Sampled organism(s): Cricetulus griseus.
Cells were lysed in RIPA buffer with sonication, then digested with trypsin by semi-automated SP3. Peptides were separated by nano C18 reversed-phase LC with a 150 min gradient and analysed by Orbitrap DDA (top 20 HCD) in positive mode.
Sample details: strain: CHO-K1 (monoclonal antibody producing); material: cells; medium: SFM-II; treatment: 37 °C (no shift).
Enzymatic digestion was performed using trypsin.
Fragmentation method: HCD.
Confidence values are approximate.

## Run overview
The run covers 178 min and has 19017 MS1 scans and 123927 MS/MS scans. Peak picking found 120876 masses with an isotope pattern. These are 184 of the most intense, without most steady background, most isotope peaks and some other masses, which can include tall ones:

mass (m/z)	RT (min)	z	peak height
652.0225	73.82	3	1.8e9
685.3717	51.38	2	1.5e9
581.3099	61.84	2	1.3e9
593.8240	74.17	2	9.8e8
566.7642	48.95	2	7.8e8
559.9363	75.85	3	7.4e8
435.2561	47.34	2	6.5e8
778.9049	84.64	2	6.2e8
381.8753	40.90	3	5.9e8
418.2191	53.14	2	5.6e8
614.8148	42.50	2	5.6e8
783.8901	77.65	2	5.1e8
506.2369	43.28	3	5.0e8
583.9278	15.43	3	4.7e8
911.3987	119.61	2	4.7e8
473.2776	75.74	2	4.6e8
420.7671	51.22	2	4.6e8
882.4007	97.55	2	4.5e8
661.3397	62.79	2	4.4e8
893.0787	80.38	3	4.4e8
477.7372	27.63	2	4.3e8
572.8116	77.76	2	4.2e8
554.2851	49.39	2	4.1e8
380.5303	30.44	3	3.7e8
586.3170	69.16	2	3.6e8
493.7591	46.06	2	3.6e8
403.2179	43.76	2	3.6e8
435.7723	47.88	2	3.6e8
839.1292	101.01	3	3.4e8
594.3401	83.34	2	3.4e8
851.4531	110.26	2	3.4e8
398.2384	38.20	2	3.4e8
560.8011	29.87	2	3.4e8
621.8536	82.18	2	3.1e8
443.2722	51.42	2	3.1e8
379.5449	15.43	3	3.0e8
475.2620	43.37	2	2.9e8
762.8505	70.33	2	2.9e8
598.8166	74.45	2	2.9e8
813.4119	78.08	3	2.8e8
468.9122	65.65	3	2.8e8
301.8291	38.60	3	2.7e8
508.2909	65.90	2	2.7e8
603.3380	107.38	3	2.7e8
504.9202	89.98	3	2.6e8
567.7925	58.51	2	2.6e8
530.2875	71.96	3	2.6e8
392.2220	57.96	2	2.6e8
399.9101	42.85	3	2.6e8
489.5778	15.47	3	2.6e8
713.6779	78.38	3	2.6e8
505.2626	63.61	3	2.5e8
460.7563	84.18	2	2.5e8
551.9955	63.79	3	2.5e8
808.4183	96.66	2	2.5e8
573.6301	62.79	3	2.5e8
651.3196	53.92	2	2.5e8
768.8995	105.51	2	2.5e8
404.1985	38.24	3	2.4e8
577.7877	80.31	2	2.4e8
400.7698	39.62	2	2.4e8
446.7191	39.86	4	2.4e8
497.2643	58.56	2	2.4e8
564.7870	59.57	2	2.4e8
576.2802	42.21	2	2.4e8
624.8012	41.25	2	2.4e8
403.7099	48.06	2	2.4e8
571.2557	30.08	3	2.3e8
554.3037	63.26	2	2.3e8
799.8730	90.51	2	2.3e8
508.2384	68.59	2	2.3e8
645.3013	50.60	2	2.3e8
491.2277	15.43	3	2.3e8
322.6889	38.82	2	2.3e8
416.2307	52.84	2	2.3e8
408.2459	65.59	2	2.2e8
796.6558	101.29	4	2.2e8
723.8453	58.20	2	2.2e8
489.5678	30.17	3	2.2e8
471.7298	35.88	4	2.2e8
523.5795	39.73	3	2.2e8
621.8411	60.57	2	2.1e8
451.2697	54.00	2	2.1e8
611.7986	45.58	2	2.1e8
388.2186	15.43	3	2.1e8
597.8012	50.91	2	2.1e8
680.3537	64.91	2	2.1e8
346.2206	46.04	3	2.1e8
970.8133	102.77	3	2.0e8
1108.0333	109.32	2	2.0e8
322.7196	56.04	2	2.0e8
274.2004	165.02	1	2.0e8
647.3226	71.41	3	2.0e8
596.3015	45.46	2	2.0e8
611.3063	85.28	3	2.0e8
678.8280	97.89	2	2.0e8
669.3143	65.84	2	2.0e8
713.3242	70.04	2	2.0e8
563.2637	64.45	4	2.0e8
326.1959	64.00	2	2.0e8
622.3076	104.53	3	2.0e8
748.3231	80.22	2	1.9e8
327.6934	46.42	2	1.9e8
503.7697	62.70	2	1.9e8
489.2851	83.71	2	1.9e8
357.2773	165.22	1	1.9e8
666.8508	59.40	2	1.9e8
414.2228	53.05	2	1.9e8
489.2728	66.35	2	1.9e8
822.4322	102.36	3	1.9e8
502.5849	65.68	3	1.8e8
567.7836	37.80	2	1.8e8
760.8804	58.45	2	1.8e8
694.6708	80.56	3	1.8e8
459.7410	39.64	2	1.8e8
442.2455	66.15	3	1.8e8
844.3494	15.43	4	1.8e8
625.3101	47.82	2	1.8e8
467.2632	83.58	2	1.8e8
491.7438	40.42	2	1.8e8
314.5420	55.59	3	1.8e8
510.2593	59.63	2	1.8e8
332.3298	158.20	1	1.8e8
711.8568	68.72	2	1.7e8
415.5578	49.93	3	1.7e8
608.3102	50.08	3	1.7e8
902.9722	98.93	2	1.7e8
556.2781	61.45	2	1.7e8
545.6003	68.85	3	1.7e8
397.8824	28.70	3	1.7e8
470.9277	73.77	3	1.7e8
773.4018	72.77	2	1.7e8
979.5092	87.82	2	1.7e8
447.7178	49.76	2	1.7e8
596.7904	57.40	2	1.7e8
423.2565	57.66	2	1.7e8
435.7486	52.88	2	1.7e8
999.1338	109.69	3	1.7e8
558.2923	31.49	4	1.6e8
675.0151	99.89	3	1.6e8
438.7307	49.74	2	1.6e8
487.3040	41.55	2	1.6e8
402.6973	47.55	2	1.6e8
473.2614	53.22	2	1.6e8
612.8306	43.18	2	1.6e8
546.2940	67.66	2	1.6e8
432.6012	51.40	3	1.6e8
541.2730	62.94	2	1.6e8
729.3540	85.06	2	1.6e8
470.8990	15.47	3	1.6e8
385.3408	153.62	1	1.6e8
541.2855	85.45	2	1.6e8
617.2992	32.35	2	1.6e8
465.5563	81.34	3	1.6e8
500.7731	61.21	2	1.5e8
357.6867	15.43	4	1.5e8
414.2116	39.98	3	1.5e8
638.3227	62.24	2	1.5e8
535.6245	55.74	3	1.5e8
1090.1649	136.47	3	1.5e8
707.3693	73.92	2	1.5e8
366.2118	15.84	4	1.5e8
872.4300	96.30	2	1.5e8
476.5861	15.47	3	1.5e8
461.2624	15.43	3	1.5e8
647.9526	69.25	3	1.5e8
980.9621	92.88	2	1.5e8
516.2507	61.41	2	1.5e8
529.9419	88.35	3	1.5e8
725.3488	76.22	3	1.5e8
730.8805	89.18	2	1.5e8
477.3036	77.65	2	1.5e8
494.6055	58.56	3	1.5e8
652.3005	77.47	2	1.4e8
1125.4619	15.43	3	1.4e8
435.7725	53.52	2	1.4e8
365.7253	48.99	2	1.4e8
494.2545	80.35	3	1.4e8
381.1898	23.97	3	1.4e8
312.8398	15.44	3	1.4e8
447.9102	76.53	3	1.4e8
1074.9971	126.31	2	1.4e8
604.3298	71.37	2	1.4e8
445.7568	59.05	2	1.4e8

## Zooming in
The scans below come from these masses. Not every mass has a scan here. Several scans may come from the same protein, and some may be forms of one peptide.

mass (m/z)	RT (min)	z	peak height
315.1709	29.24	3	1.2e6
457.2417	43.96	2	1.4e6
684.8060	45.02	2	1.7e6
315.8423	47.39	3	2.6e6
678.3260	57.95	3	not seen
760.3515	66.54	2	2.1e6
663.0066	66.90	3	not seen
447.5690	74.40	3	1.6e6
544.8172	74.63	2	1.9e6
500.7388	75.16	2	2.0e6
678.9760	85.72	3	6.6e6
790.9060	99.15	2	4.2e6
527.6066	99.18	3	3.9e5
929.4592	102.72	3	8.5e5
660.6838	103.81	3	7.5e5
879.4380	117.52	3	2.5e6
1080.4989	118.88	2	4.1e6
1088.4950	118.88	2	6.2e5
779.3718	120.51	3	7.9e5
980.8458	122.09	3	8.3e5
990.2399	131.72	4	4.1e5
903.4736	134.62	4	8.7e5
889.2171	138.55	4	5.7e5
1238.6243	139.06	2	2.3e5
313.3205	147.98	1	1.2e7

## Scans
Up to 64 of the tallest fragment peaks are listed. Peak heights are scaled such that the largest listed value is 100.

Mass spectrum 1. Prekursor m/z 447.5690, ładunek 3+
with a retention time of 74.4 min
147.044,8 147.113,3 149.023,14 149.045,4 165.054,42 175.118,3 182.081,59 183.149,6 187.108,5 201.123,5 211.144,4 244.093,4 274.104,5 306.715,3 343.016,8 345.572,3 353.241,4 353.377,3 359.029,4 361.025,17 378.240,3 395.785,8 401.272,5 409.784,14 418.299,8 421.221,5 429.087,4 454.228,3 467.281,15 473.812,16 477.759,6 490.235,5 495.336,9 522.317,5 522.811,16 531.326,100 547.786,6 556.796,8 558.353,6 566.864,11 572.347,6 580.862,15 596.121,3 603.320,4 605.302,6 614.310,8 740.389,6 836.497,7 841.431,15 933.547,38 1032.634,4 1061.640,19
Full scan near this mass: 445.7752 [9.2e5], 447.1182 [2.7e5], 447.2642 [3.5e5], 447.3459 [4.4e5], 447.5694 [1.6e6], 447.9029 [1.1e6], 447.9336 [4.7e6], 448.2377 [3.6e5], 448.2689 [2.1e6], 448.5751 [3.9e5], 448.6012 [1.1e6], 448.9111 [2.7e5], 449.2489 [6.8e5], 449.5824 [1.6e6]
Interpreted peaks:
mz,ion
175.118,y1 +R
490.235,y3 +WE
603.320,y4 +L
740.389,y5 +H
841.431,y6 +T
421.221,y6^2
477.759,y7^2 +I
556.796,y9^2 +GT
614.310,y10^2 +D
547.786,y9-H2O^2
605.302,y10-H2O^2
201.123,a2
Sequences that fit:
- IDGTITHLWER: probable

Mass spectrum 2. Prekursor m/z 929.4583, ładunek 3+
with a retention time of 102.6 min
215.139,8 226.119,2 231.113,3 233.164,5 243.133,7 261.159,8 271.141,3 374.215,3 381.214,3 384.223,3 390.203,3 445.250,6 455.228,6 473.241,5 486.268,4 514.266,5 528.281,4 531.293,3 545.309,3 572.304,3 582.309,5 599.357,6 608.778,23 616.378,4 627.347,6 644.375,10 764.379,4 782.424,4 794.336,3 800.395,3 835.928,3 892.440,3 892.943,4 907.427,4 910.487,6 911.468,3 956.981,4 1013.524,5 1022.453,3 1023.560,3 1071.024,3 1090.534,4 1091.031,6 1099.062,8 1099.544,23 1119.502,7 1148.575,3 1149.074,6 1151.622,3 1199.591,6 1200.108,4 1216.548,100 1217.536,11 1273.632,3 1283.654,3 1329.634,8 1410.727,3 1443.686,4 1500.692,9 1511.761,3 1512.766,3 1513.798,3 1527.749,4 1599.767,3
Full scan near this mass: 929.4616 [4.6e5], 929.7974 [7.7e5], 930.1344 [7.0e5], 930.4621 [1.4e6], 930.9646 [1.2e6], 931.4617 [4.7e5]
Interpreted peaks:
mz,ion
374.215,y3 +AQR
445.250,y4 +A
582.309,y5 +H
782.424,y7 +SL
910.487,y8 +Q
1023.560,y9 +L
1151.622,y10 +Q
1410.727,y12 +QM
1511.761,y13 +T
892.440,y16^2 +NSA
1148.575,y21^2
243.133,b2 +EL
390.203,b3 +F
1090.534,y20-NH3^2
473.241,b4-H2O
572.304,b5-H2O
1099.544,b10-H2O
215.139,a2
271.141,internal AAQ
892.943,y16^2 13C
1091.031,y20-NH3^2 13C
1149.074,y21^2 13C
1512.766,y13 13C
Sequences that fit:
- ELFTVGDLQNSATQMQLQSLHAAQR: probable

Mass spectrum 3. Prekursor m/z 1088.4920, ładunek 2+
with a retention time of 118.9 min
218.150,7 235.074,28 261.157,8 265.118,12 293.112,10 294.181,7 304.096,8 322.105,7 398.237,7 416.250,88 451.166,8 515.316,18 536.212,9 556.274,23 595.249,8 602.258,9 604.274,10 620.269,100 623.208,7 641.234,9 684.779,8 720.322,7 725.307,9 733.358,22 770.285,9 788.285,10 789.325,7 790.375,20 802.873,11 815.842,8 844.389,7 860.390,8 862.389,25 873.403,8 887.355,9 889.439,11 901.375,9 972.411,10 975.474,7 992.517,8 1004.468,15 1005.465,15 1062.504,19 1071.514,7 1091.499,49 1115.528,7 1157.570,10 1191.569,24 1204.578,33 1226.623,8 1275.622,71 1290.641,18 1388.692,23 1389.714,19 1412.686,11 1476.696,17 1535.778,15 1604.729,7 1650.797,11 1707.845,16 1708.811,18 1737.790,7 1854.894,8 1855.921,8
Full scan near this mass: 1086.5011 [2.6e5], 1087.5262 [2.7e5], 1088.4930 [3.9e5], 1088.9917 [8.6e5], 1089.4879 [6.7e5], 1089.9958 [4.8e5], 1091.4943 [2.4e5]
Interpreted peaks:
mz,ion
218.150,y2 +AK
416.250,y4 +PT
515.316,y5 +V
790.375,y7 +C(cam)D
889.439,y8 +V
1004.468,y9 +D
1091.499,y10 +S
1204.578,y11 +L
1275.622,y12 +A
1388.692,y13 +I
1535.778,y14 +F
1650.797,y15 +D
1707.845,y16 +G
1854.894,y17 +F
235.074,b2 +M(ox)S
322.105,b3 +S
788.285,b7
901.375,b8 +I
972.411,b9 +A
398.237,y4-H2O
304.096,b3-H2O
451.166,b4-H2O
623.208,b6-H2O
770.285,b7-H2O
1005.465,y9 13C
Sequences that fit:
- M(ox)SSFGDFIALSDVC(cam)DVPTAK: secure
Looks chimeric with: EYFGGFGEVESIELPM(ox)DNK (2+, m/z 1088.99): y2 261.157, b2 293.112, y5 620.269, y6 733.358, y7 862.389, b8 887.355, y8 975.474, y9 1062.504, y16 1737.790

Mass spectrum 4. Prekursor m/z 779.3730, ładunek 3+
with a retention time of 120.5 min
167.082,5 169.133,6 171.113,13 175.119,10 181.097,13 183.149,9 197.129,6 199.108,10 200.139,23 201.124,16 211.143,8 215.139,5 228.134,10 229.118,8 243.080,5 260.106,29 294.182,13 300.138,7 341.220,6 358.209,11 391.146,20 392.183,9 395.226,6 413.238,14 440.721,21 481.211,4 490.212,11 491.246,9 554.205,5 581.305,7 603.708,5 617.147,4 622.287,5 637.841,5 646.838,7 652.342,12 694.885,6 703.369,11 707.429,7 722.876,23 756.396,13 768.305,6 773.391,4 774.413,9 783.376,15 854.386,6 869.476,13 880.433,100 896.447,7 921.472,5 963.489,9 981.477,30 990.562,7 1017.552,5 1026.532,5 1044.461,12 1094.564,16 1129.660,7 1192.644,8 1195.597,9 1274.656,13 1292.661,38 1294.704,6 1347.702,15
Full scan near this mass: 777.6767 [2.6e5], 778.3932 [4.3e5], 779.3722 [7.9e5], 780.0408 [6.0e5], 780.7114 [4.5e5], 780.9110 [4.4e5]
Interpreted peaks:
mz,ion
175.119,y1 +R
581.305,y5
652.342,y6 +A
783.376,y7 +M
880.433,y8 +P
440.721,y8^2
981.477,y9 +T
491.246,y9^2
1094.564,y10 +L
1195.597,y11 +T
1292.661,y12 +P
646.838,y12^2
260.106,b2 +VC(cam)
391.146,b3 +M
490.212,b4 +V
768.305,b6 +YD
1044.461,b8 +LY
963.489,y9-H2O
1274.656,y12-H2O
637.841,y12-H2O^2
171.113,internal PT-CO
181.097,internal PT-H2O
197.129,internal TL-H2O
199.108,internal PT
201.124,internal DL-CO
215.139,internal TL
229.118,internal DL
300.138,internal PMA
392.183,internal YDL
413.238,internal PTLT
554.205,internal C(cam)MVY
Sequences that fit:
- VC(cam)MVYDLYPTLTPMATAYAR: secure

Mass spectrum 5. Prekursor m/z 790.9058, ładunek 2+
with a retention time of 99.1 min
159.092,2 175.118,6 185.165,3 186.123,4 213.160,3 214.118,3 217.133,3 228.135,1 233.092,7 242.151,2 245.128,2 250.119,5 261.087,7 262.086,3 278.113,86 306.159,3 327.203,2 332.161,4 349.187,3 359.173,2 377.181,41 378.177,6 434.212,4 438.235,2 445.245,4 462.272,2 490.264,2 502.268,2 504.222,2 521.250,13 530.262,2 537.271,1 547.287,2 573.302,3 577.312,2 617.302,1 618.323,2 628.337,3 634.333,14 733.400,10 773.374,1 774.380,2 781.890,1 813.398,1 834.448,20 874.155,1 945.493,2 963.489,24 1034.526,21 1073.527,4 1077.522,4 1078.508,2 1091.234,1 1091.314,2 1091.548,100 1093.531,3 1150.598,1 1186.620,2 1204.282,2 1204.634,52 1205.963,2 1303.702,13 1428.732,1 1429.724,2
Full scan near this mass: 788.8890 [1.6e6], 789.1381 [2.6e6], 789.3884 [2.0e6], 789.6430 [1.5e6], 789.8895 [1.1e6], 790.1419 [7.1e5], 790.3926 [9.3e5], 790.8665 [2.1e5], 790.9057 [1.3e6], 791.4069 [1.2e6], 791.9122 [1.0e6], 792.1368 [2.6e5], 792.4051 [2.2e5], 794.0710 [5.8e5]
Interpreted peaks:
mz,ion
175.118,y1 +R
306.159,y2 +M
434.212,y3 +Q
521.250,y4 +S
634.333,y5 +L
733.400,y6 +V
834.448,y7 +T
963.489,y8 +E
1034.526,y9 +A
1091.548,y10 +G
1204.634,y11 +L
1303.702,y12 +V
278.113,b2 +YN
377.181,b3 +V
490.264,b4 +L
547.287,b5 +G
618.323,b6 +A
504.222,y4-NH3
617.302,y5-NH3
537.271,y10-H2O^2
1186.620,y11-H2O
261.087,b2-NH3
359.173,b3-H2O
530.262,b5-NH3
250.119,a2
349.187,a3
462.272,a4
185.165,internal VL-CO
186.123,internal NV-CO
213.160,internal VL
214.118,internal NV
242.151,internal LGA
327.203,internal NVL
Sequences that fit:
- YNVLGAETVLSQMR: secure

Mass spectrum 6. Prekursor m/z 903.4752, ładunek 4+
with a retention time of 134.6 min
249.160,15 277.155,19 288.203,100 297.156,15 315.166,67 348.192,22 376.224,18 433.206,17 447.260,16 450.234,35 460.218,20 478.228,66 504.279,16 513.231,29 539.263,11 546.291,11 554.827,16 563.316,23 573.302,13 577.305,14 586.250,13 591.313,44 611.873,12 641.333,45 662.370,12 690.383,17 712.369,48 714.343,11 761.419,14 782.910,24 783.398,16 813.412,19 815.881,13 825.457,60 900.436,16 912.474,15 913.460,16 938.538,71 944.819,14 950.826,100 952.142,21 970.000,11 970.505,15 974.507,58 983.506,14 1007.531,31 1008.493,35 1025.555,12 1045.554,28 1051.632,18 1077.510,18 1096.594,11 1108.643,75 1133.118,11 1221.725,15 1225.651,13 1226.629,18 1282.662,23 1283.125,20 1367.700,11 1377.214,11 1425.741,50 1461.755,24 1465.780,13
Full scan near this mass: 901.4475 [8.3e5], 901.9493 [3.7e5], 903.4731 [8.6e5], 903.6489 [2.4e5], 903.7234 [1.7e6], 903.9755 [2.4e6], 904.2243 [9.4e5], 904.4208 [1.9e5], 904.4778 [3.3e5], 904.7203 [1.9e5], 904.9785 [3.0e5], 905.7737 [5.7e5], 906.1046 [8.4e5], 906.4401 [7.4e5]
Interpreted peaks:
mz,ion
288.203,y2 +LR
504.279,y4 +TD
641.333,y5 +H
712.369,y6 +A
825.457,y7 +L
938.538,y8 +I
1051.632,y9 +I
1108.643,y10 +G
554.827,y10^2
1221.725,y11 +L
1465.780,y13 +DE
813.412,y14^2 +C(cam)
913.460,y16^2 +EA
970.000,y17^2 +I
1133.118,y20^2 +KVV
1377.214,y26^2
1425.741,y27^2 +P
950.826,y27^3
974.507,y28^3 +A
1007.531,y29^3 +V
315.166,b4
478.228,b5 +Y
591.313,b6 +I
690.383,b7 +V
761.419,b8 +A
297.156,b4-H2O
460.218,b5-H2O
573.302,b6-H2O
450.234,a5
563.316,a6
249.160,internal YI-CO
277.155,internal YI
348.192,internal AYI
376.224,internal YIV
447.260,internal VAYI
970.505,y17^2 13C
Sequences that fit:
- SGVAYIVAPSGSAADKVVIEAC(cam)DELGIILAHTDLR: secure

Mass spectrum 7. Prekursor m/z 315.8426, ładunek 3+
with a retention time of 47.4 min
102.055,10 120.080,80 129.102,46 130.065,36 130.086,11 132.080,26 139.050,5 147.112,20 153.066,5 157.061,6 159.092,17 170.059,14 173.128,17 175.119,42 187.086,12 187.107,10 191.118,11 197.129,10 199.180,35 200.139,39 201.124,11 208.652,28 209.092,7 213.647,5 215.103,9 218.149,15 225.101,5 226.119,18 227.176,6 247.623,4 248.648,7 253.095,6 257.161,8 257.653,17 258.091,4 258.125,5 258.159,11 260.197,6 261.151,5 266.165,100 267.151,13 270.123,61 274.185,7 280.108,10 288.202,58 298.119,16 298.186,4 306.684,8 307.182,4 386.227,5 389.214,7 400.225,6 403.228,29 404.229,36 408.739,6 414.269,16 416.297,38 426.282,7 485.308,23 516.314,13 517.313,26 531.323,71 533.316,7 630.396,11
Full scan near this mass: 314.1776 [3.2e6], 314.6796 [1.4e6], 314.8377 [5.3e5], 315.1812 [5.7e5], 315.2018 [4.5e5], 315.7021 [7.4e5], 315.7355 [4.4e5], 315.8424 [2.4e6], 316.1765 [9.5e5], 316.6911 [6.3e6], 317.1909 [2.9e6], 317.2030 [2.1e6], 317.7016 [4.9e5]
Interpreted peaks:
mz,ion
175.119,y1 +R
288.202,y2 +L
416.297,y3 +K
208.652,y3^2
531.323,y4 +D
266.165,y4^2
630.396,y5 +V
408.739,y6^2 +W
200.139,y3-NH3^2
257.161,y4-H2O^2
257.653,y4-NH3^2
400.225,y6-NH3^2
298.119,b2-H2O
102.055,a1
159.092,immonium W
Sequences that fit:
- EWVDKLR: secure

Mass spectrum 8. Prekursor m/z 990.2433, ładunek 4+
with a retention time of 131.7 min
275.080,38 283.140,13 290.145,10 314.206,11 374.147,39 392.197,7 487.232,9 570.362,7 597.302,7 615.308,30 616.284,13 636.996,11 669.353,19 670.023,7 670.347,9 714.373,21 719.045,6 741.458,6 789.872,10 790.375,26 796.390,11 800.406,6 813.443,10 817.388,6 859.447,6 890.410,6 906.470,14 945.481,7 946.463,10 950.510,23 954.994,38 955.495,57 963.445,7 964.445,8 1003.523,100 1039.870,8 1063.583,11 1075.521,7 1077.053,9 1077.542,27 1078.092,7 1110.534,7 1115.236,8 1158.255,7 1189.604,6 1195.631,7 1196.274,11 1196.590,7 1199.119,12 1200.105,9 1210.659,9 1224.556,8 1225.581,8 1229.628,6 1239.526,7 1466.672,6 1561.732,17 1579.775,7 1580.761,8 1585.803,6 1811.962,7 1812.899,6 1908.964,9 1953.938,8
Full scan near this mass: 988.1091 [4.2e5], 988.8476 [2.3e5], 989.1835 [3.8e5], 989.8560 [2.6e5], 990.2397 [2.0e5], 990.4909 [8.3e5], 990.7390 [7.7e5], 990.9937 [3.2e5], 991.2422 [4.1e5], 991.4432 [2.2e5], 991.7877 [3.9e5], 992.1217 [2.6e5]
Interpreted peaks:
mz,ion
290.145,y2 +DR
615.308,y5 +PVE
714.373,y6 +V
813.443,y7 +V
950.510,y8 +H
1063.583,y9 +I
1210.659,y10 +F
1811.962,y15
906.470,y15^2
1908.964,y16 +P
954.994,y16^2
636.996,y16^3
1003.523,y17^2 +P
669.353,y17^3
1077.053,y18^2 +F
1199.119,y20^2 +PF
275.080,b2 +NC(cam)
374.147,b3 +V
487.232,b4 +I
616.284,b5 +E
1561.732,b13
1115.236,b28^3
597.302,y5-H2O
392.197,internal PFF
955.495,y16^2 13C
Sequences that fit:
- NC(cam)VIELNFGQKEEPFFPPPEEFVFIHVVPVEDR: secure

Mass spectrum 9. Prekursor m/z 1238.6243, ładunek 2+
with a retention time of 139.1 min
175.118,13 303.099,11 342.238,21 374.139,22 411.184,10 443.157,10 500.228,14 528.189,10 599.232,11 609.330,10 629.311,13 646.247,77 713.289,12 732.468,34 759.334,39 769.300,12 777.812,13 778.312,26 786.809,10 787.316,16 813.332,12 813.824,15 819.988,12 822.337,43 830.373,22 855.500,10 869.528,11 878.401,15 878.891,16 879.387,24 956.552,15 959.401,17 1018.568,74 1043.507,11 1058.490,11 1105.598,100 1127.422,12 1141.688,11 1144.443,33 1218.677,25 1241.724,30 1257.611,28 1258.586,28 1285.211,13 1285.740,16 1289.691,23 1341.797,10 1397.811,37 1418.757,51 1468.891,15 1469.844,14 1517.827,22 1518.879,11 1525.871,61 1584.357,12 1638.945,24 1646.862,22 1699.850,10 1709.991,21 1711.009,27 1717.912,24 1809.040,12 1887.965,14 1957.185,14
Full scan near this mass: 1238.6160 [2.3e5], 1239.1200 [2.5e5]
Interpreted peaks:
mz,ion
175.118,y1 +R
609.330,y5
1018.568,y9
1105.598,y10 +S
1218.677,y11 +L
1418.757,y13 +EA
1517.827,y14 +V
1646.862,y15 +E
1717.912,y16 +A
303.099,b2 +(ac)-ME
374.139,b3 +A
646.247,b6 +SQG
759.334,b7 +L
830.373,b8 +A
959.401,b9 +E
1058.490,b10 +V
443.157,b4-H2O
813.332,b8-NH3
Sequences that fit:
- (ac)-MEASQGLAEVEALSPQLAASYLR: secure

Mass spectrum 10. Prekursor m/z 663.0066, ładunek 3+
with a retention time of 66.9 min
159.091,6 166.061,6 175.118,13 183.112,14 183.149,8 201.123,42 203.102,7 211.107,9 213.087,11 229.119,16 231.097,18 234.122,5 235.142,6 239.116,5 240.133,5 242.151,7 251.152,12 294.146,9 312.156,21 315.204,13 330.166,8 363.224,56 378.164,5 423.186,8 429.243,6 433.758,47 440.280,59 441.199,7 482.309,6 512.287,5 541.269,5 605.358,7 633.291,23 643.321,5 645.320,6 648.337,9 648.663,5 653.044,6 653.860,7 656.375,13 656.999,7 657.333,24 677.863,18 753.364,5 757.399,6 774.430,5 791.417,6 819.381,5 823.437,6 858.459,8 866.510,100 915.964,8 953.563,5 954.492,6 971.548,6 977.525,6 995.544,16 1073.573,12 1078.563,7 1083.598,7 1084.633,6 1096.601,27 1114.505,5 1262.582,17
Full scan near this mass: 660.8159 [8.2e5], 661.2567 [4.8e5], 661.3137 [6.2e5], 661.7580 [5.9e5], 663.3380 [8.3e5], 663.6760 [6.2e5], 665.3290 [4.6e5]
Interpreted peaks:
mz,ion
175.118,y1 +R
482.309,y4 +PLP
363.224,y6^2 +SR
953.563,y8 +LD
677.863,y11^2 +WQS
915.964,y15^2
633.291,b5
819.381,b6 +W
1262.582,b10
753.364,b12^2 +SR
823.437,y7-NH3
512.287,y9-NH3^2
656.999,p-H2O^3
657.333,p-NH3^3
159.091,immonium W
Sequences that fit:
- RYTPDWQSLDSRPLPR: probable
Looks chimeric with: EVTEPLNLNPAK (2+, m/z 662.86): b2 229.119, y3 315.204, b3 330.166, y4 429.243, y6 656.375, y8 866.510, y10 1096.601

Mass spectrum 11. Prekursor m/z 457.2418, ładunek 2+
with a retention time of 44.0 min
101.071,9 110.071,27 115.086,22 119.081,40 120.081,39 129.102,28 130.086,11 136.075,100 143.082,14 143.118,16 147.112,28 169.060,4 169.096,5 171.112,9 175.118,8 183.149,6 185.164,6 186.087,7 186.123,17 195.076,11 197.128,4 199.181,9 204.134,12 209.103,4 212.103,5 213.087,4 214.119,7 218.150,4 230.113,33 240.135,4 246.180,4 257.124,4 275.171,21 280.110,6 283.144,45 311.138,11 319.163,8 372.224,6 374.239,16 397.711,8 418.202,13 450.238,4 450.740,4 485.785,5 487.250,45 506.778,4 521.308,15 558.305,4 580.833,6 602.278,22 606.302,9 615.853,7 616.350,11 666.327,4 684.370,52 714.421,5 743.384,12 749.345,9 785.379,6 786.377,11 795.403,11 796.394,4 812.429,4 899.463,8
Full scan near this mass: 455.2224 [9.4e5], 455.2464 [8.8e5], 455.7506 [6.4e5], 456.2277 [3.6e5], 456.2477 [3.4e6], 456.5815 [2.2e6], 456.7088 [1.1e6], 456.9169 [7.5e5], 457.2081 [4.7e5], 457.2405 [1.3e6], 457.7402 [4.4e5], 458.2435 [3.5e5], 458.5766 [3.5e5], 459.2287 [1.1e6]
Interpreted peaks:
mz,ion
147.112,y1 +K
218.150,y2 +A
275.171,y3 +G
374.239,y4 +V
521.308,y5 +F
684.370,y6 +Y
812.429,y7 +Q
230.113,b2 +TQ
129.102,y1-H2O
130.086,y1-NH3
795.403,y7-NH3
212.103,b2-H2O
213.087,b2-NH3
101.071,immonium Q
120.081,immonium F
136.075,immonium Y
Sequences that fit:
- TQYFVGAK: secure

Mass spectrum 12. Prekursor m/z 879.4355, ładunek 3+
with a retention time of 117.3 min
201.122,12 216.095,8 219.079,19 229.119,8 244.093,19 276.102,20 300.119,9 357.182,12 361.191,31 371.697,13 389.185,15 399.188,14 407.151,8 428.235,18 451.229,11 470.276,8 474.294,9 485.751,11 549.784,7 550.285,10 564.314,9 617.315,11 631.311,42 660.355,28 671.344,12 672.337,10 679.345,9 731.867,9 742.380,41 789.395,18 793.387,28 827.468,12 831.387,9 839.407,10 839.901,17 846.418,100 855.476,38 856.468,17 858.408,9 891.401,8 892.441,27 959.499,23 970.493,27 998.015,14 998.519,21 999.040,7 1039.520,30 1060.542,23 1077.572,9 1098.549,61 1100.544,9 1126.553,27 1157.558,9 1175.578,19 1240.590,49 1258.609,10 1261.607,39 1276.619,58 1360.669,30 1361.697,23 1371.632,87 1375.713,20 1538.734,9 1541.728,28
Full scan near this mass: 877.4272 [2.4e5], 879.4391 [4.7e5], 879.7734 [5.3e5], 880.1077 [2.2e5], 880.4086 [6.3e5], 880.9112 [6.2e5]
Interpreted peaks:
mz,ion
474.294,y4
660.355,y6 +GE
789.395,y7 +E
846.418,y8 +G
959.499,y9 +I
1060.542,y10 +T
1175.578,y11 +D
1276.619,y12 +T
1375.713,y13 +V
1538.734,y14 +Y
1240.590,y23^2
357.182,b3 +RAE
470.276,b4 +I
671.344,b6 +SN
742.380,b7 +A
371.697,b7^2
855.476,b8 +I
428.235,b8^2
970.493,b9 +D
485.751,b9^2
1098.549,b10 +Q
549.784,b10^2
1261.607,b11 +Y
631.311,b11^2
1360.669,b12 +V
839.407,b15^2 +TDT
1157.558,y11-H2O
1258.609,y12-H2O
679.345,y13-H2O^2
672.337,b12-NH3^2
827.468,a8
201.122,internal IS
229.119,internal ID
244.093,internal DQ
407.151,internal DQY
550.285,b10^2 13C
839.901,b15^2 13C
Sequences that fit:
- RAEISNAIDQYVTDTIGEGEDLVK: secure

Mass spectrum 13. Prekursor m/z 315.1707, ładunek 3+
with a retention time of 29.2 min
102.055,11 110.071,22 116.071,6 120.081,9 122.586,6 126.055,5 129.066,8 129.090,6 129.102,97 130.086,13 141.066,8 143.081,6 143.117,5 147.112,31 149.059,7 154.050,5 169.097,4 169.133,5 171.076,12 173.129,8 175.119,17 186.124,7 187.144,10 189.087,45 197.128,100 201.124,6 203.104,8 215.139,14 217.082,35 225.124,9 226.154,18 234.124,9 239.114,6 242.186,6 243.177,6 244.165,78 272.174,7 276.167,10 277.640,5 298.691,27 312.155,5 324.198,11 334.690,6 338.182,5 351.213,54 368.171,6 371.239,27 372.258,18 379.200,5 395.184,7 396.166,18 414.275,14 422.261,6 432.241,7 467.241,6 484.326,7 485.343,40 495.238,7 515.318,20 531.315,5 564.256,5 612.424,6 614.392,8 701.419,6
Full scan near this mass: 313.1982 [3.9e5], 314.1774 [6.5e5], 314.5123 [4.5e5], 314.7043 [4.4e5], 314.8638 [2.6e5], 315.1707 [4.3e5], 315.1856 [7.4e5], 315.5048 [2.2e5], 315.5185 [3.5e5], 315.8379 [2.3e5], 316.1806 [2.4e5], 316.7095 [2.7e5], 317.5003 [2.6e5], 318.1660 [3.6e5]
Interpreted peaks:
mz,ion
147.112,y1 +K
244.165,y2 +P
122.586,y2^2
432.241,y4 +ST
531.315,y5 +V
334.690,y6^2 +H
129.102,y1-H2O
130.086,y1-NH3
226.154,y2-H2O
395.184,b3-H2O
396.166,b3-NH3
495.238,b4-NH3
110.071,immonium H
120.081,immonium F
Sequences that fit:
- QFHVSTPK: secure

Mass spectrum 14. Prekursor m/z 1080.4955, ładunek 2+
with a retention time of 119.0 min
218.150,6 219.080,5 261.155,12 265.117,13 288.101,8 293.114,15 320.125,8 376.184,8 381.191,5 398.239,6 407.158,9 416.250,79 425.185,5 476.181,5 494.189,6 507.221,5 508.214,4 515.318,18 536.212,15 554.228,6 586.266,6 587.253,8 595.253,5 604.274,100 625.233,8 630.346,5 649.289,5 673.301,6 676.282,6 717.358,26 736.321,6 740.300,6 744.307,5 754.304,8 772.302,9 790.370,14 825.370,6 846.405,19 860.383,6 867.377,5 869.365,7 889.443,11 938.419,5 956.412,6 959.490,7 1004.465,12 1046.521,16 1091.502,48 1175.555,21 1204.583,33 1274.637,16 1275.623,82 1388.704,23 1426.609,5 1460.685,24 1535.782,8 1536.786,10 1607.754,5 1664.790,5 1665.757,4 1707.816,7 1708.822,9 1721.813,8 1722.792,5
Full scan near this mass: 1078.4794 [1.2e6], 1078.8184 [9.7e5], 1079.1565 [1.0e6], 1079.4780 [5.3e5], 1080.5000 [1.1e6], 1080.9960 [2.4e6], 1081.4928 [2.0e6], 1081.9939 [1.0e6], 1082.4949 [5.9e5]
Against scan 3, this peptide measures about 15.99 Da lighter. Shared peaks include that scan's y8, y9, y10, y11, y12, y13, y14 and y16. Shifted by that mass: that scan's b2 to 219.080, b7 to 772.302, b9 to 956.412.
Interpreted peaks:
mz,ion
218.150,y2 +AK
416.250,y4 +PT
515.318,y5 +V
630.346,y6 +D
790.370,y7 +C(cam)
889.443,y8 +V
1004.465,y9 +D
1091.502,y10 +S
1204.583,y11 +L
1275.623,y12 +A
1388.704,y13 +I
1535.782,y14 +F
1707.816,y16 +GD
219.080,b2 +MS
625.233,b6
772.302,b7 +F
956.412,b9 +IA
398.239,y4-H2O
288.101,b3-H2O
867.377,b8-H2O
320.125,internal FGD
407.158,internal SFGD
1536.786,y14 13C
1708.822,y16 13C
Sequences that fit:
- MSSFGDFIALSDVC(cam)DVPTAK: secure
Looks chimeric with: EYFGGFGEVESIELPMDNK (2+, m/z 1080.99): y2 261.155, b2 293.114, y3 376.184, y4 507.221, b5 554.228, y5 604.274, y6 717.358, y7 846.405, y8 959.490, y9 1046.521, y10 1175.555, y13 1460.685, y14 1607.754, y15 1664.790

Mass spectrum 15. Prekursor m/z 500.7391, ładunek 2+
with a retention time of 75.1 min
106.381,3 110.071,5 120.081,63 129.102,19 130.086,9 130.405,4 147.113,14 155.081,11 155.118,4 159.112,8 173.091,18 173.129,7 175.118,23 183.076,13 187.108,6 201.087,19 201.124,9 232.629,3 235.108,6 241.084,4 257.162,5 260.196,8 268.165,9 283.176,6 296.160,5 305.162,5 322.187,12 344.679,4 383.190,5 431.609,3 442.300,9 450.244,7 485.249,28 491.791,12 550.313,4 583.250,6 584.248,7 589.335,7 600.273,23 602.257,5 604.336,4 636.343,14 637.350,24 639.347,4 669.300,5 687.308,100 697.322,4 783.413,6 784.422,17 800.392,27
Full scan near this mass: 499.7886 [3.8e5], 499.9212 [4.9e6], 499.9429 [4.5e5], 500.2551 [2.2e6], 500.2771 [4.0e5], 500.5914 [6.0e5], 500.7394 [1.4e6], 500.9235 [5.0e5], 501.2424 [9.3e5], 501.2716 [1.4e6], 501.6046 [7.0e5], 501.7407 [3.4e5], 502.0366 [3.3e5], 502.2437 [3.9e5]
Interpreted peaks:
mz,ion
175.118,y1 +R
322.187,y2 +F
485.249,y3 +Y
600.273,y4 +D
687.308,y5 +S
800.392,y6 +I
201.087,b2 +EA
305.162,y2-NH3
583.250,y4-NH3
669.300,y5-H2O
183.076,b2-H2O
296.160,b3-H2O
383.190,b4-H2O
173.091,a2
173.129,internal IS-CO
201.124,internal IS
120.081,immonium F
Sequences that fit:
- EAISDYFR: secure

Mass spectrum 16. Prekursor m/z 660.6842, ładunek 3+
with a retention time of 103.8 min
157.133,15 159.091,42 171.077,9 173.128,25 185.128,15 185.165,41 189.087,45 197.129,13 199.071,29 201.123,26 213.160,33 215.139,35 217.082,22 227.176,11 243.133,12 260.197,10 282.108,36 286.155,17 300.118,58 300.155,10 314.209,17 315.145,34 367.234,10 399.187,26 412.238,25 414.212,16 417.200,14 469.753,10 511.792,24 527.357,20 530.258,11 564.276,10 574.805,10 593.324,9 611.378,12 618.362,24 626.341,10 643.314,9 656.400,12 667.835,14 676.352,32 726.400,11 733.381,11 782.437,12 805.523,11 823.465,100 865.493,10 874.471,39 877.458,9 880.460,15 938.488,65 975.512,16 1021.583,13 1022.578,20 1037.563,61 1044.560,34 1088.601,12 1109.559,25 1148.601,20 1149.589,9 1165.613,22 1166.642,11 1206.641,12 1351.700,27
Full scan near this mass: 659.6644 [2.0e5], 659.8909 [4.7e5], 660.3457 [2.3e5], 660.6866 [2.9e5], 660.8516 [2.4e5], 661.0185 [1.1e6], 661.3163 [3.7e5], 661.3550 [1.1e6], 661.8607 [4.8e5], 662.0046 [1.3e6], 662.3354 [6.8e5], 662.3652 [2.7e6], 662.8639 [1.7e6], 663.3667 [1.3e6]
Interpreted peaks:
mz,ion
260.197,y2 +LK
611.378,y5 +THL
823.465,y7 +PD
412.238,y7^2
938.488,y8 +D
469.753,y8^2
1037.563,y9 +V
1165.613,y10 +Q
1351.700,y11 +W
676.352,y11^2
782.437,y13^2 +IV
217.082,b2 +DT
417.200,b4 +TV
1148.601,y10-NH3
574.805,y10-NH3^2
667.835,y11-NH3^2
199.071,b2-H2O
300.118,b3-H2O
399.187,b4-H2O
189.087,a2
173.128,internal TV-CO
185.165,internal VI-CO
201.123,internal TV
213.160,internal VI
227.176,internal LL
286.155,internal VW
314.209,internal TVI
315.145,internal WQ
414.212,internal VWQ
564.276,internal PDTHL
159.091,immonium W
Sequences that fit:
- DTTVIVWQVDPDTHLLK: secure

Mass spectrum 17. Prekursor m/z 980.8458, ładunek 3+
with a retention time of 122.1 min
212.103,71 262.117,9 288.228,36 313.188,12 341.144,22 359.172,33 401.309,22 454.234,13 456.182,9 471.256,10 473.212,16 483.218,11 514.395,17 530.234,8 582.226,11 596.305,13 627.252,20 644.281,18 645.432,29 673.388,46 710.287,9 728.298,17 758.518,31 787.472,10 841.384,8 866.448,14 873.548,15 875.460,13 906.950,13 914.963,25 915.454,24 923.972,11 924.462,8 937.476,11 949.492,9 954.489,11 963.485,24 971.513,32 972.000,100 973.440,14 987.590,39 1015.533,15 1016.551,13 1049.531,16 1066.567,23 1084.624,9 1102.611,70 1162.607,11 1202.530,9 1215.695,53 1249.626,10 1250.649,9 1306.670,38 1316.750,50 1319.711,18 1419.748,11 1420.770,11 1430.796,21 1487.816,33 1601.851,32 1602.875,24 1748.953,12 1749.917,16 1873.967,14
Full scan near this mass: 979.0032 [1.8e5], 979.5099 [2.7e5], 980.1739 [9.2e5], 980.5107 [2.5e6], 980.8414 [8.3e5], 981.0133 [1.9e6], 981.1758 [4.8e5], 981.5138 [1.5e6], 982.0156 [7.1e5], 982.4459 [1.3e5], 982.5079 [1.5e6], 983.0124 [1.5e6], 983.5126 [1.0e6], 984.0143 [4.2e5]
Interpreted peaks:
mz,ion
673.388,y6
1015.533,y9 +NDL
1162.607,y10 +F
1249.626,y11 +S
1306.670,y12 +G
1419.748,y13 +L
1873.967,y17
937.476,y17^2
313.188,b3 +ALQ
471.256,b5 +AS
1066.567,b11
454.234,b5-NH3
1049.531,b11-NH3
Sequences that fit:
- ALQASPGQEALPEN(deam)LLGSFNDLPTQSIK via the M+1 peak: uncertain
- ALQASPGQEALPENLLGSFNDLPTQSIK via the M+2 peak: uncertain
The extra dalton could be deamidation or an isotope peak.

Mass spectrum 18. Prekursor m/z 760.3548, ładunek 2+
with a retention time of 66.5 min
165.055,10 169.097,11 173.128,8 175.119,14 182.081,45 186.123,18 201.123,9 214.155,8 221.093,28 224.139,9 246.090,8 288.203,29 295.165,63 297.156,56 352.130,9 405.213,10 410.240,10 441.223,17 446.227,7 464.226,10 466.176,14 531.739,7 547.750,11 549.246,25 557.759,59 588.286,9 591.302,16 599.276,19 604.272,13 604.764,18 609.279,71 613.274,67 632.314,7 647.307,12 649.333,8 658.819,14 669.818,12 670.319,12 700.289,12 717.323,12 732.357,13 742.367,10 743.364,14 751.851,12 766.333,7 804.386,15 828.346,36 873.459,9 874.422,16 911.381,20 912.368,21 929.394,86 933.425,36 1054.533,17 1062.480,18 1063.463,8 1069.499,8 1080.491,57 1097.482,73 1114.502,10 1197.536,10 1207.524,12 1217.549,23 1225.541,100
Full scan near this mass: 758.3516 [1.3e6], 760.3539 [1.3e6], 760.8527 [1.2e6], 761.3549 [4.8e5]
Interpreted peaks:
mz,ion
182.081,y1 +Y
295.165,y2 +L
1054.533,y9
221.093,b2 +YG
352.130,b3 +M
466.176,b4 +N
700.289,b6 +PH
828.346,b7 +Q
929.394,b8 +T
1097.482,b10 +PA
549.246,b10^2
1225.541,b11 +Q
613.274,b11^2
669.818,b12^2 +L
405.213,y3-H2O
911.381,b8-H2O
912.368,b8-NH3
1207.524,b11-H2O
604.272,b11-H2O^2
604.764,b11-NH3^2
169.097,internal PA
246.090,internal MN
297.156,internal PAQ
410.240,internal PAQL
464.226,internal PHQT
632.314,internal PHQTPA
670.319,b12^2 13C
Sequences that fit:
- YGMNPHQTPAQLY: secure

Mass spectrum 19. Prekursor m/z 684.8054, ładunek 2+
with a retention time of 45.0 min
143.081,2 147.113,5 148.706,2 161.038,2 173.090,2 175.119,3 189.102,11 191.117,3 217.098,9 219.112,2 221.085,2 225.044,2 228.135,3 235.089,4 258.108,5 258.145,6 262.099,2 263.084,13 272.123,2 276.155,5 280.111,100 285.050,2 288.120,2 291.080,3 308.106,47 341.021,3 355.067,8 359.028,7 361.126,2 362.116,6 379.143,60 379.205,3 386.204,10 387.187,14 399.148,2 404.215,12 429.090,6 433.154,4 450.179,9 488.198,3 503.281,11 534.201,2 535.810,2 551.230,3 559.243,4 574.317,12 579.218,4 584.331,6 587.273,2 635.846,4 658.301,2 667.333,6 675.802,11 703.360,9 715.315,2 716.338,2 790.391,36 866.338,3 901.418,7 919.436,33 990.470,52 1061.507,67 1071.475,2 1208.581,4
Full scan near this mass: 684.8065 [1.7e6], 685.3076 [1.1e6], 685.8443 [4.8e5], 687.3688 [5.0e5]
Interpreted peaks:
mz,ion
147.113,y1 +K
276.155,y2 +E
404.215,y3 +Q
503.281,y4 +V
574.317,y5 +A
703.360,y6 +E
790.391,y7 +S
919.436,y8 +E
990.470,y9 +A
1061.507,y10 +A
1208.581,y11 +F
308.106,b2 +C(cam)F
379.143,b3 +A
450.179,b4 +A
579.218,b5 +E
866.338,b8 +SEA
258.145,y2-H2O
386.204,y3-H2O
387.187,y3-NH3
901.418,y8-H2O
280.111,a2
551.230,a5
675.802,p-H2O^2
143.081,internal AA
191.117,internal FA-CO
219.112,internal FA
228.135,internal VQ
258.108,internal QE
272.123,internal AAE
288.120,internal AES
Sequences that fit:
- C(cam)FAAESEAVQEK: secure

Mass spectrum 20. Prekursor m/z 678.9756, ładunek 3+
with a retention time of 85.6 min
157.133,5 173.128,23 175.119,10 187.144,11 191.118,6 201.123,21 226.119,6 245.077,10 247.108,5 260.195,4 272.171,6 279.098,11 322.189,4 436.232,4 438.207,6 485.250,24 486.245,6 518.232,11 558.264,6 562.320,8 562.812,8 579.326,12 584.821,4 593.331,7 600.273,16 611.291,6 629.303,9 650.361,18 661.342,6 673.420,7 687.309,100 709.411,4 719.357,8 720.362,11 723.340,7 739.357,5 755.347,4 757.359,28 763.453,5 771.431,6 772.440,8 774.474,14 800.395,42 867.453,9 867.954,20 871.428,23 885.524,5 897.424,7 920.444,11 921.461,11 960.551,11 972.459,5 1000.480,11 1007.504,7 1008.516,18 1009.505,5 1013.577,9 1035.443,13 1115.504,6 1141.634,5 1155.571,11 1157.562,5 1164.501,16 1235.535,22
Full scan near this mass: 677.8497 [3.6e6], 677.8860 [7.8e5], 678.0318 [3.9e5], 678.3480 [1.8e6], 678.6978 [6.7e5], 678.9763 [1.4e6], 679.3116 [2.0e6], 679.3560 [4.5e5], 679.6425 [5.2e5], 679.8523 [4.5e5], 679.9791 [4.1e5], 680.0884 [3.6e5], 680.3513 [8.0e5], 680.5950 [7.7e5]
Relative to scan 15, the neutral mass is about 1034.44 Da heavier. The peaks in common include scan 15's y1, y2, y3, y4, y5 and y6. Shifted by that mass: scan 15's b2 to 1235.535 (b11 here).
Interpreted peaks:
mz,ion
175.119,y1 +R
322.189,y2 +F
485.250,y3 +Y
600.273,y4 +D
687.309,y5 +S
800.395,y6 +I
871.428,y7 +A
1000.480,y8 +E
1115.504,y9 +D
558.264,b5
629.303,b6 +A
757.359,b7 +Q
920.444,b8 +Y
1035.443,b9 +D
518.232,b9^2
1164.501,b10 +E
1235.535,b11 +A
611.291,b6-H2O
739.357,b7-H2O
191.118,a2
173.128,internal IS-CO
201.123,internal IS
245.077,internal DE
279.098,internal YD
438.207,internal HTAQ
Sequences that fit:
- AFTHTAQYDEAISDYFR: secure

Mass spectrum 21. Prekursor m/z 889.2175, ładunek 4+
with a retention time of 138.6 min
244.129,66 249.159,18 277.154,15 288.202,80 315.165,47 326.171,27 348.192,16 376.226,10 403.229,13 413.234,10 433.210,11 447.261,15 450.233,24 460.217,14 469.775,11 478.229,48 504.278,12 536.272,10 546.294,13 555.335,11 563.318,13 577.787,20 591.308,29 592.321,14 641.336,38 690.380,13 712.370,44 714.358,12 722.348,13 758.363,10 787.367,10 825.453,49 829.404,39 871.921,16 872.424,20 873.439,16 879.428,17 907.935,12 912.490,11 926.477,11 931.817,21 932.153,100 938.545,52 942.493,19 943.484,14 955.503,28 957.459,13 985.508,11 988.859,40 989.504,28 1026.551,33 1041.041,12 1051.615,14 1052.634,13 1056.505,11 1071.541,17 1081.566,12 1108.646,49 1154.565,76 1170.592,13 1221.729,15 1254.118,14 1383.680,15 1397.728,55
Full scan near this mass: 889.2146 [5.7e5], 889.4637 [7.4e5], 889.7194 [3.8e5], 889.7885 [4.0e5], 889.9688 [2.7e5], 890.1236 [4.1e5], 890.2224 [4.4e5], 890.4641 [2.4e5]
Compared with scan 6, the neutral mass is about 57.03 Da lighter. The peaks in common include that scan's y4, y5, y6, y7, y8, y9, y10 and y11. Moved by the same mass, divided by the ion's charge: scan 6's y27^3 to 931.817, y28^3 to 955.503.
Interpreted peaks:
mz,ion
288.202,y2 +LR
403.229,y3 +D
504.278,y4 +T
641.336,y5 +H
712.370,y6 +A
825.453,y7 +L
413.234,y7^2
938.545,y8 +I
469.775,y8^2
1051.615,y9 +I
1108.646,y10 +G
1221.729,y11 +L
931.817,y27^3
955.503,y28^3 +A
244.129,b3 +SGV
315.165,b4 +A
478.229,b5 +Y
591.308,b6 +I
690.380,b7 +V
460.217,b5-H2O
1071.541,b12-H2O
450.233,a5
563.318,a6
249.159,internal YI-CO
277.154,internal YI
348.192,internal AYI
447.261,internal VAYI
Sequences that fit:
- SGVAYIVAPSGSAADKVVIEACDELGIILAHTDLR: probable

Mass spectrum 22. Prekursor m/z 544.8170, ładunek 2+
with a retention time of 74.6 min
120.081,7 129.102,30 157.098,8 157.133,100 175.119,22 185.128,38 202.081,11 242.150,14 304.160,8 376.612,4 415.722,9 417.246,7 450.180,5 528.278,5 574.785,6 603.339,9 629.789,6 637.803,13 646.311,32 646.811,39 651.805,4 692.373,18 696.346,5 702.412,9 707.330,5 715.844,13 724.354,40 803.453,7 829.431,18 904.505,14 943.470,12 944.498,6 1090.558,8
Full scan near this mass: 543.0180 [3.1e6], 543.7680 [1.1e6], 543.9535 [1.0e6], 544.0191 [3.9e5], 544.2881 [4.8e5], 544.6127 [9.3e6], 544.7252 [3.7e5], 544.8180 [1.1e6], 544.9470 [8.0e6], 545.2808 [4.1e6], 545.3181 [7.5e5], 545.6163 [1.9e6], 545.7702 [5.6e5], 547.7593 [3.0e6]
Interpreted peaks:
mz,ion
175.119,y1 +R
603.339,y5
702.412,y6 +V
803.453,y7 +T
904.505,y8 +T
185.128,b2 +AL
157.133,a2
Sequences that fit:
- ALTTVTDLVR: secure
Looks chimeric with: ALGVSNFNHFQIER (3+, m/z 544.61): b3 242.150, y2 304.160, y3 417.246, y5 692.373, y6 829.431, y7 943.470

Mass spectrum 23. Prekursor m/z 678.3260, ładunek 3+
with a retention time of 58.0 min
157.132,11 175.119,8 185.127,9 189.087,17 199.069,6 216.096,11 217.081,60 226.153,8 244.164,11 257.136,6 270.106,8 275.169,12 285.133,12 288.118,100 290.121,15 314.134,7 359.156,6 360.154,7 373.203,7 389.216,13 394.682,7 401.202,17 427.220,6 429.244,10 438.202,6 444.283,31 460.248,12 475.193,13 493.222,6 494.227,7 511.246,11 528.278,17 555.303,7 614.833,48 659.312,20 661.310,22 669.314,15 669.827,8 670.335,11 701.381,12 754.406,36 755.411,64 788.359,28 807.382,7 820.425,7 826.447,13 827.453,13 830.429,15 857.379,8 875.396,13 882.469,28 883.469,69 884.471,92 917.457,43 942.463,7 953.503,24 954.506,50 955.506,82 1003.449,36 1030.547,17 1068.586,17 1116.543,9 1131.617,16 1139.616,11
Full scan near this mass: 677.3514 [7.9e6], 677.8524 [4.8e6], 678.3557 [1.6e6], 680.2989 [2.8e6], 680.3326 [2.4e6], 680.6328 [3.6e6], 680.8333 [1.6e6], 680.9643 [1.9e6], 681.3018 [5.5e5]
Interpreted peaks:
mz,ion
444.283,y4
701.381,y6 +EQ
830.429,y7 +E
917.457,y8 +S
1030.547,y9 +L
528.278,b4
659.312,b5 +M
788.359,b6 +E
394.682,b6^2
875.396,b7 +S
438.202,b7^2
1003.449,b8 +Q
1116.543,b9 +L
555.303,y5-NH3
511.246,b4-NH3
857.379,b7-H2O
493.222,b8-H2O^2
Sequences that fit:
- RELEMESQLSEEQPVTK: probable
Looks chimeric with: SEALAGAPLDNAPK (2+, m/z 677.35): b2 217.081, y2 244.164, b3 288.118, b4 401.202, y4 429.244, y7 754.406, y9 882.469, y10 953.503

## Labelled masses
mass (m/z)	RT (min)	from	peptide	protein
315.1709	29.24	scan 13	QFHVSTPK	Ercc6l
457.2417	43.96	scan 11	TQYFVGAK	Fuca1
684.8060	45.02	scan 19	C(cam)FAAESEAVQEK	Ercc6l
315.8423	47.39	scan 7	EWVDKLR	Atic
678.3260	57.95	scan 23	RELEMESQLSEEQPVTK	Utp6
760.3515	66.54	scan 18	YGMNPHQTPAQLY	Atic
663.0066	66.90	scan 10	RYTPDWQSLDSRPLPR	Fuca1
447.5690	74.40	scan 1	IDGTITHLWER	Ercc6l
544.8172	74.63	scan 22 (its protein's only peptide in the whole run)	ALTTVTDLVR	Smpd1 (rests on one peptide)
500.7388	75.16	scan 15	EAISDYFR	Atic
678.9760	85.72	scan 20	AFTHTAQYDEAISDYFR	Atic
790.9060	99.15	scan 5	YNVLGAETVLSQMR	Hnrnpul2
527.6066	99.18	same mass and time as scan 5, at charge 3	YNVLGAETVLSQMR	Hnrnpul2
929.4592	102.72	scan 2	ELFTVGDLQNSATQMQLQSLHAAQR	Ercc6l
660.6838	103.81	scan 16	DTTVIVWQVDPDTHLLK	Wdr26
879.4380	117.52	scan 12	RAEISNAIDQYVTDTIGEGEDLVK	Atic
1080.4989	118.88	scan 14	MSSFGDFIALSDVC(cam)DVPTAK	Atic
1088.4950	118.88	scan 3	M(ox)SSFGDFIALSDVC(cam)DVPTAK	Atic
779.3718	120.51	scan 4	VC(cam)MVYDLYPTLTPMATAYAR	Atic
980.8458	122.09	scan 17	ALQASPGQEALPEN(deam)LLGSFNDLPTQSIK via the M+1 peak (uncertain)	Ercc6l
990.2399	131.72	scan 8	NC(cam)VIELNFGQKEEPFFPPPEEFVFIHVVPVEDR	Hnrnpul2
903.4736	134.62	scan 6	SGVAYIVAPSGSAADKVVIEAC(cam)DELGIILAHTDLR	Atic
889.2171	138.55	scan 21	SGVAYIVAPSGSAADKVVIEACDELGIILAHTDLR	Atic
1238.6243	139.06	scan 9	(ac)-MEASQGLAEVEALSPQLAASYLR	Ercc6l
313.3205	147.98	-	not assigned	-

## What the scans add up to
- Scans 1, 2, 9, 13, 17 and 19: 6 peptides of DNA excision repair protein ERCC-6-like (Ercc6l, G3I0H1). These scans cover residues 1-23, 512-522, 632-656, 839-878 and 1060-1067 of its 1249 residues.
- Scans 3, 4, 6, 7, 12, 14, 15, 18, 20 and 21: 8 peptides of Bifunctional purine biosynthesis protein ATIC (Atic, G3I1V4). These scans cover residues 178-194, 208-220, 286-305, 312-331, 484-507, 526-532 and 554-588 of its 592 residues.
- Scans 5 and 8: 2 peptides of Heterogeneous nuclear ribonucleoprotein U-like protein 2 (Hnrnpul2, A0A8C2MC73). These scans cover residues 405-437 and 479-492 of its 745 residues.
- Scans 10 and 11: 2 peptides of Alpha-L-fucosidase (Fuca1, G3HMV7). These scans cover residues 32-47 and 199-206 of its 462 residues.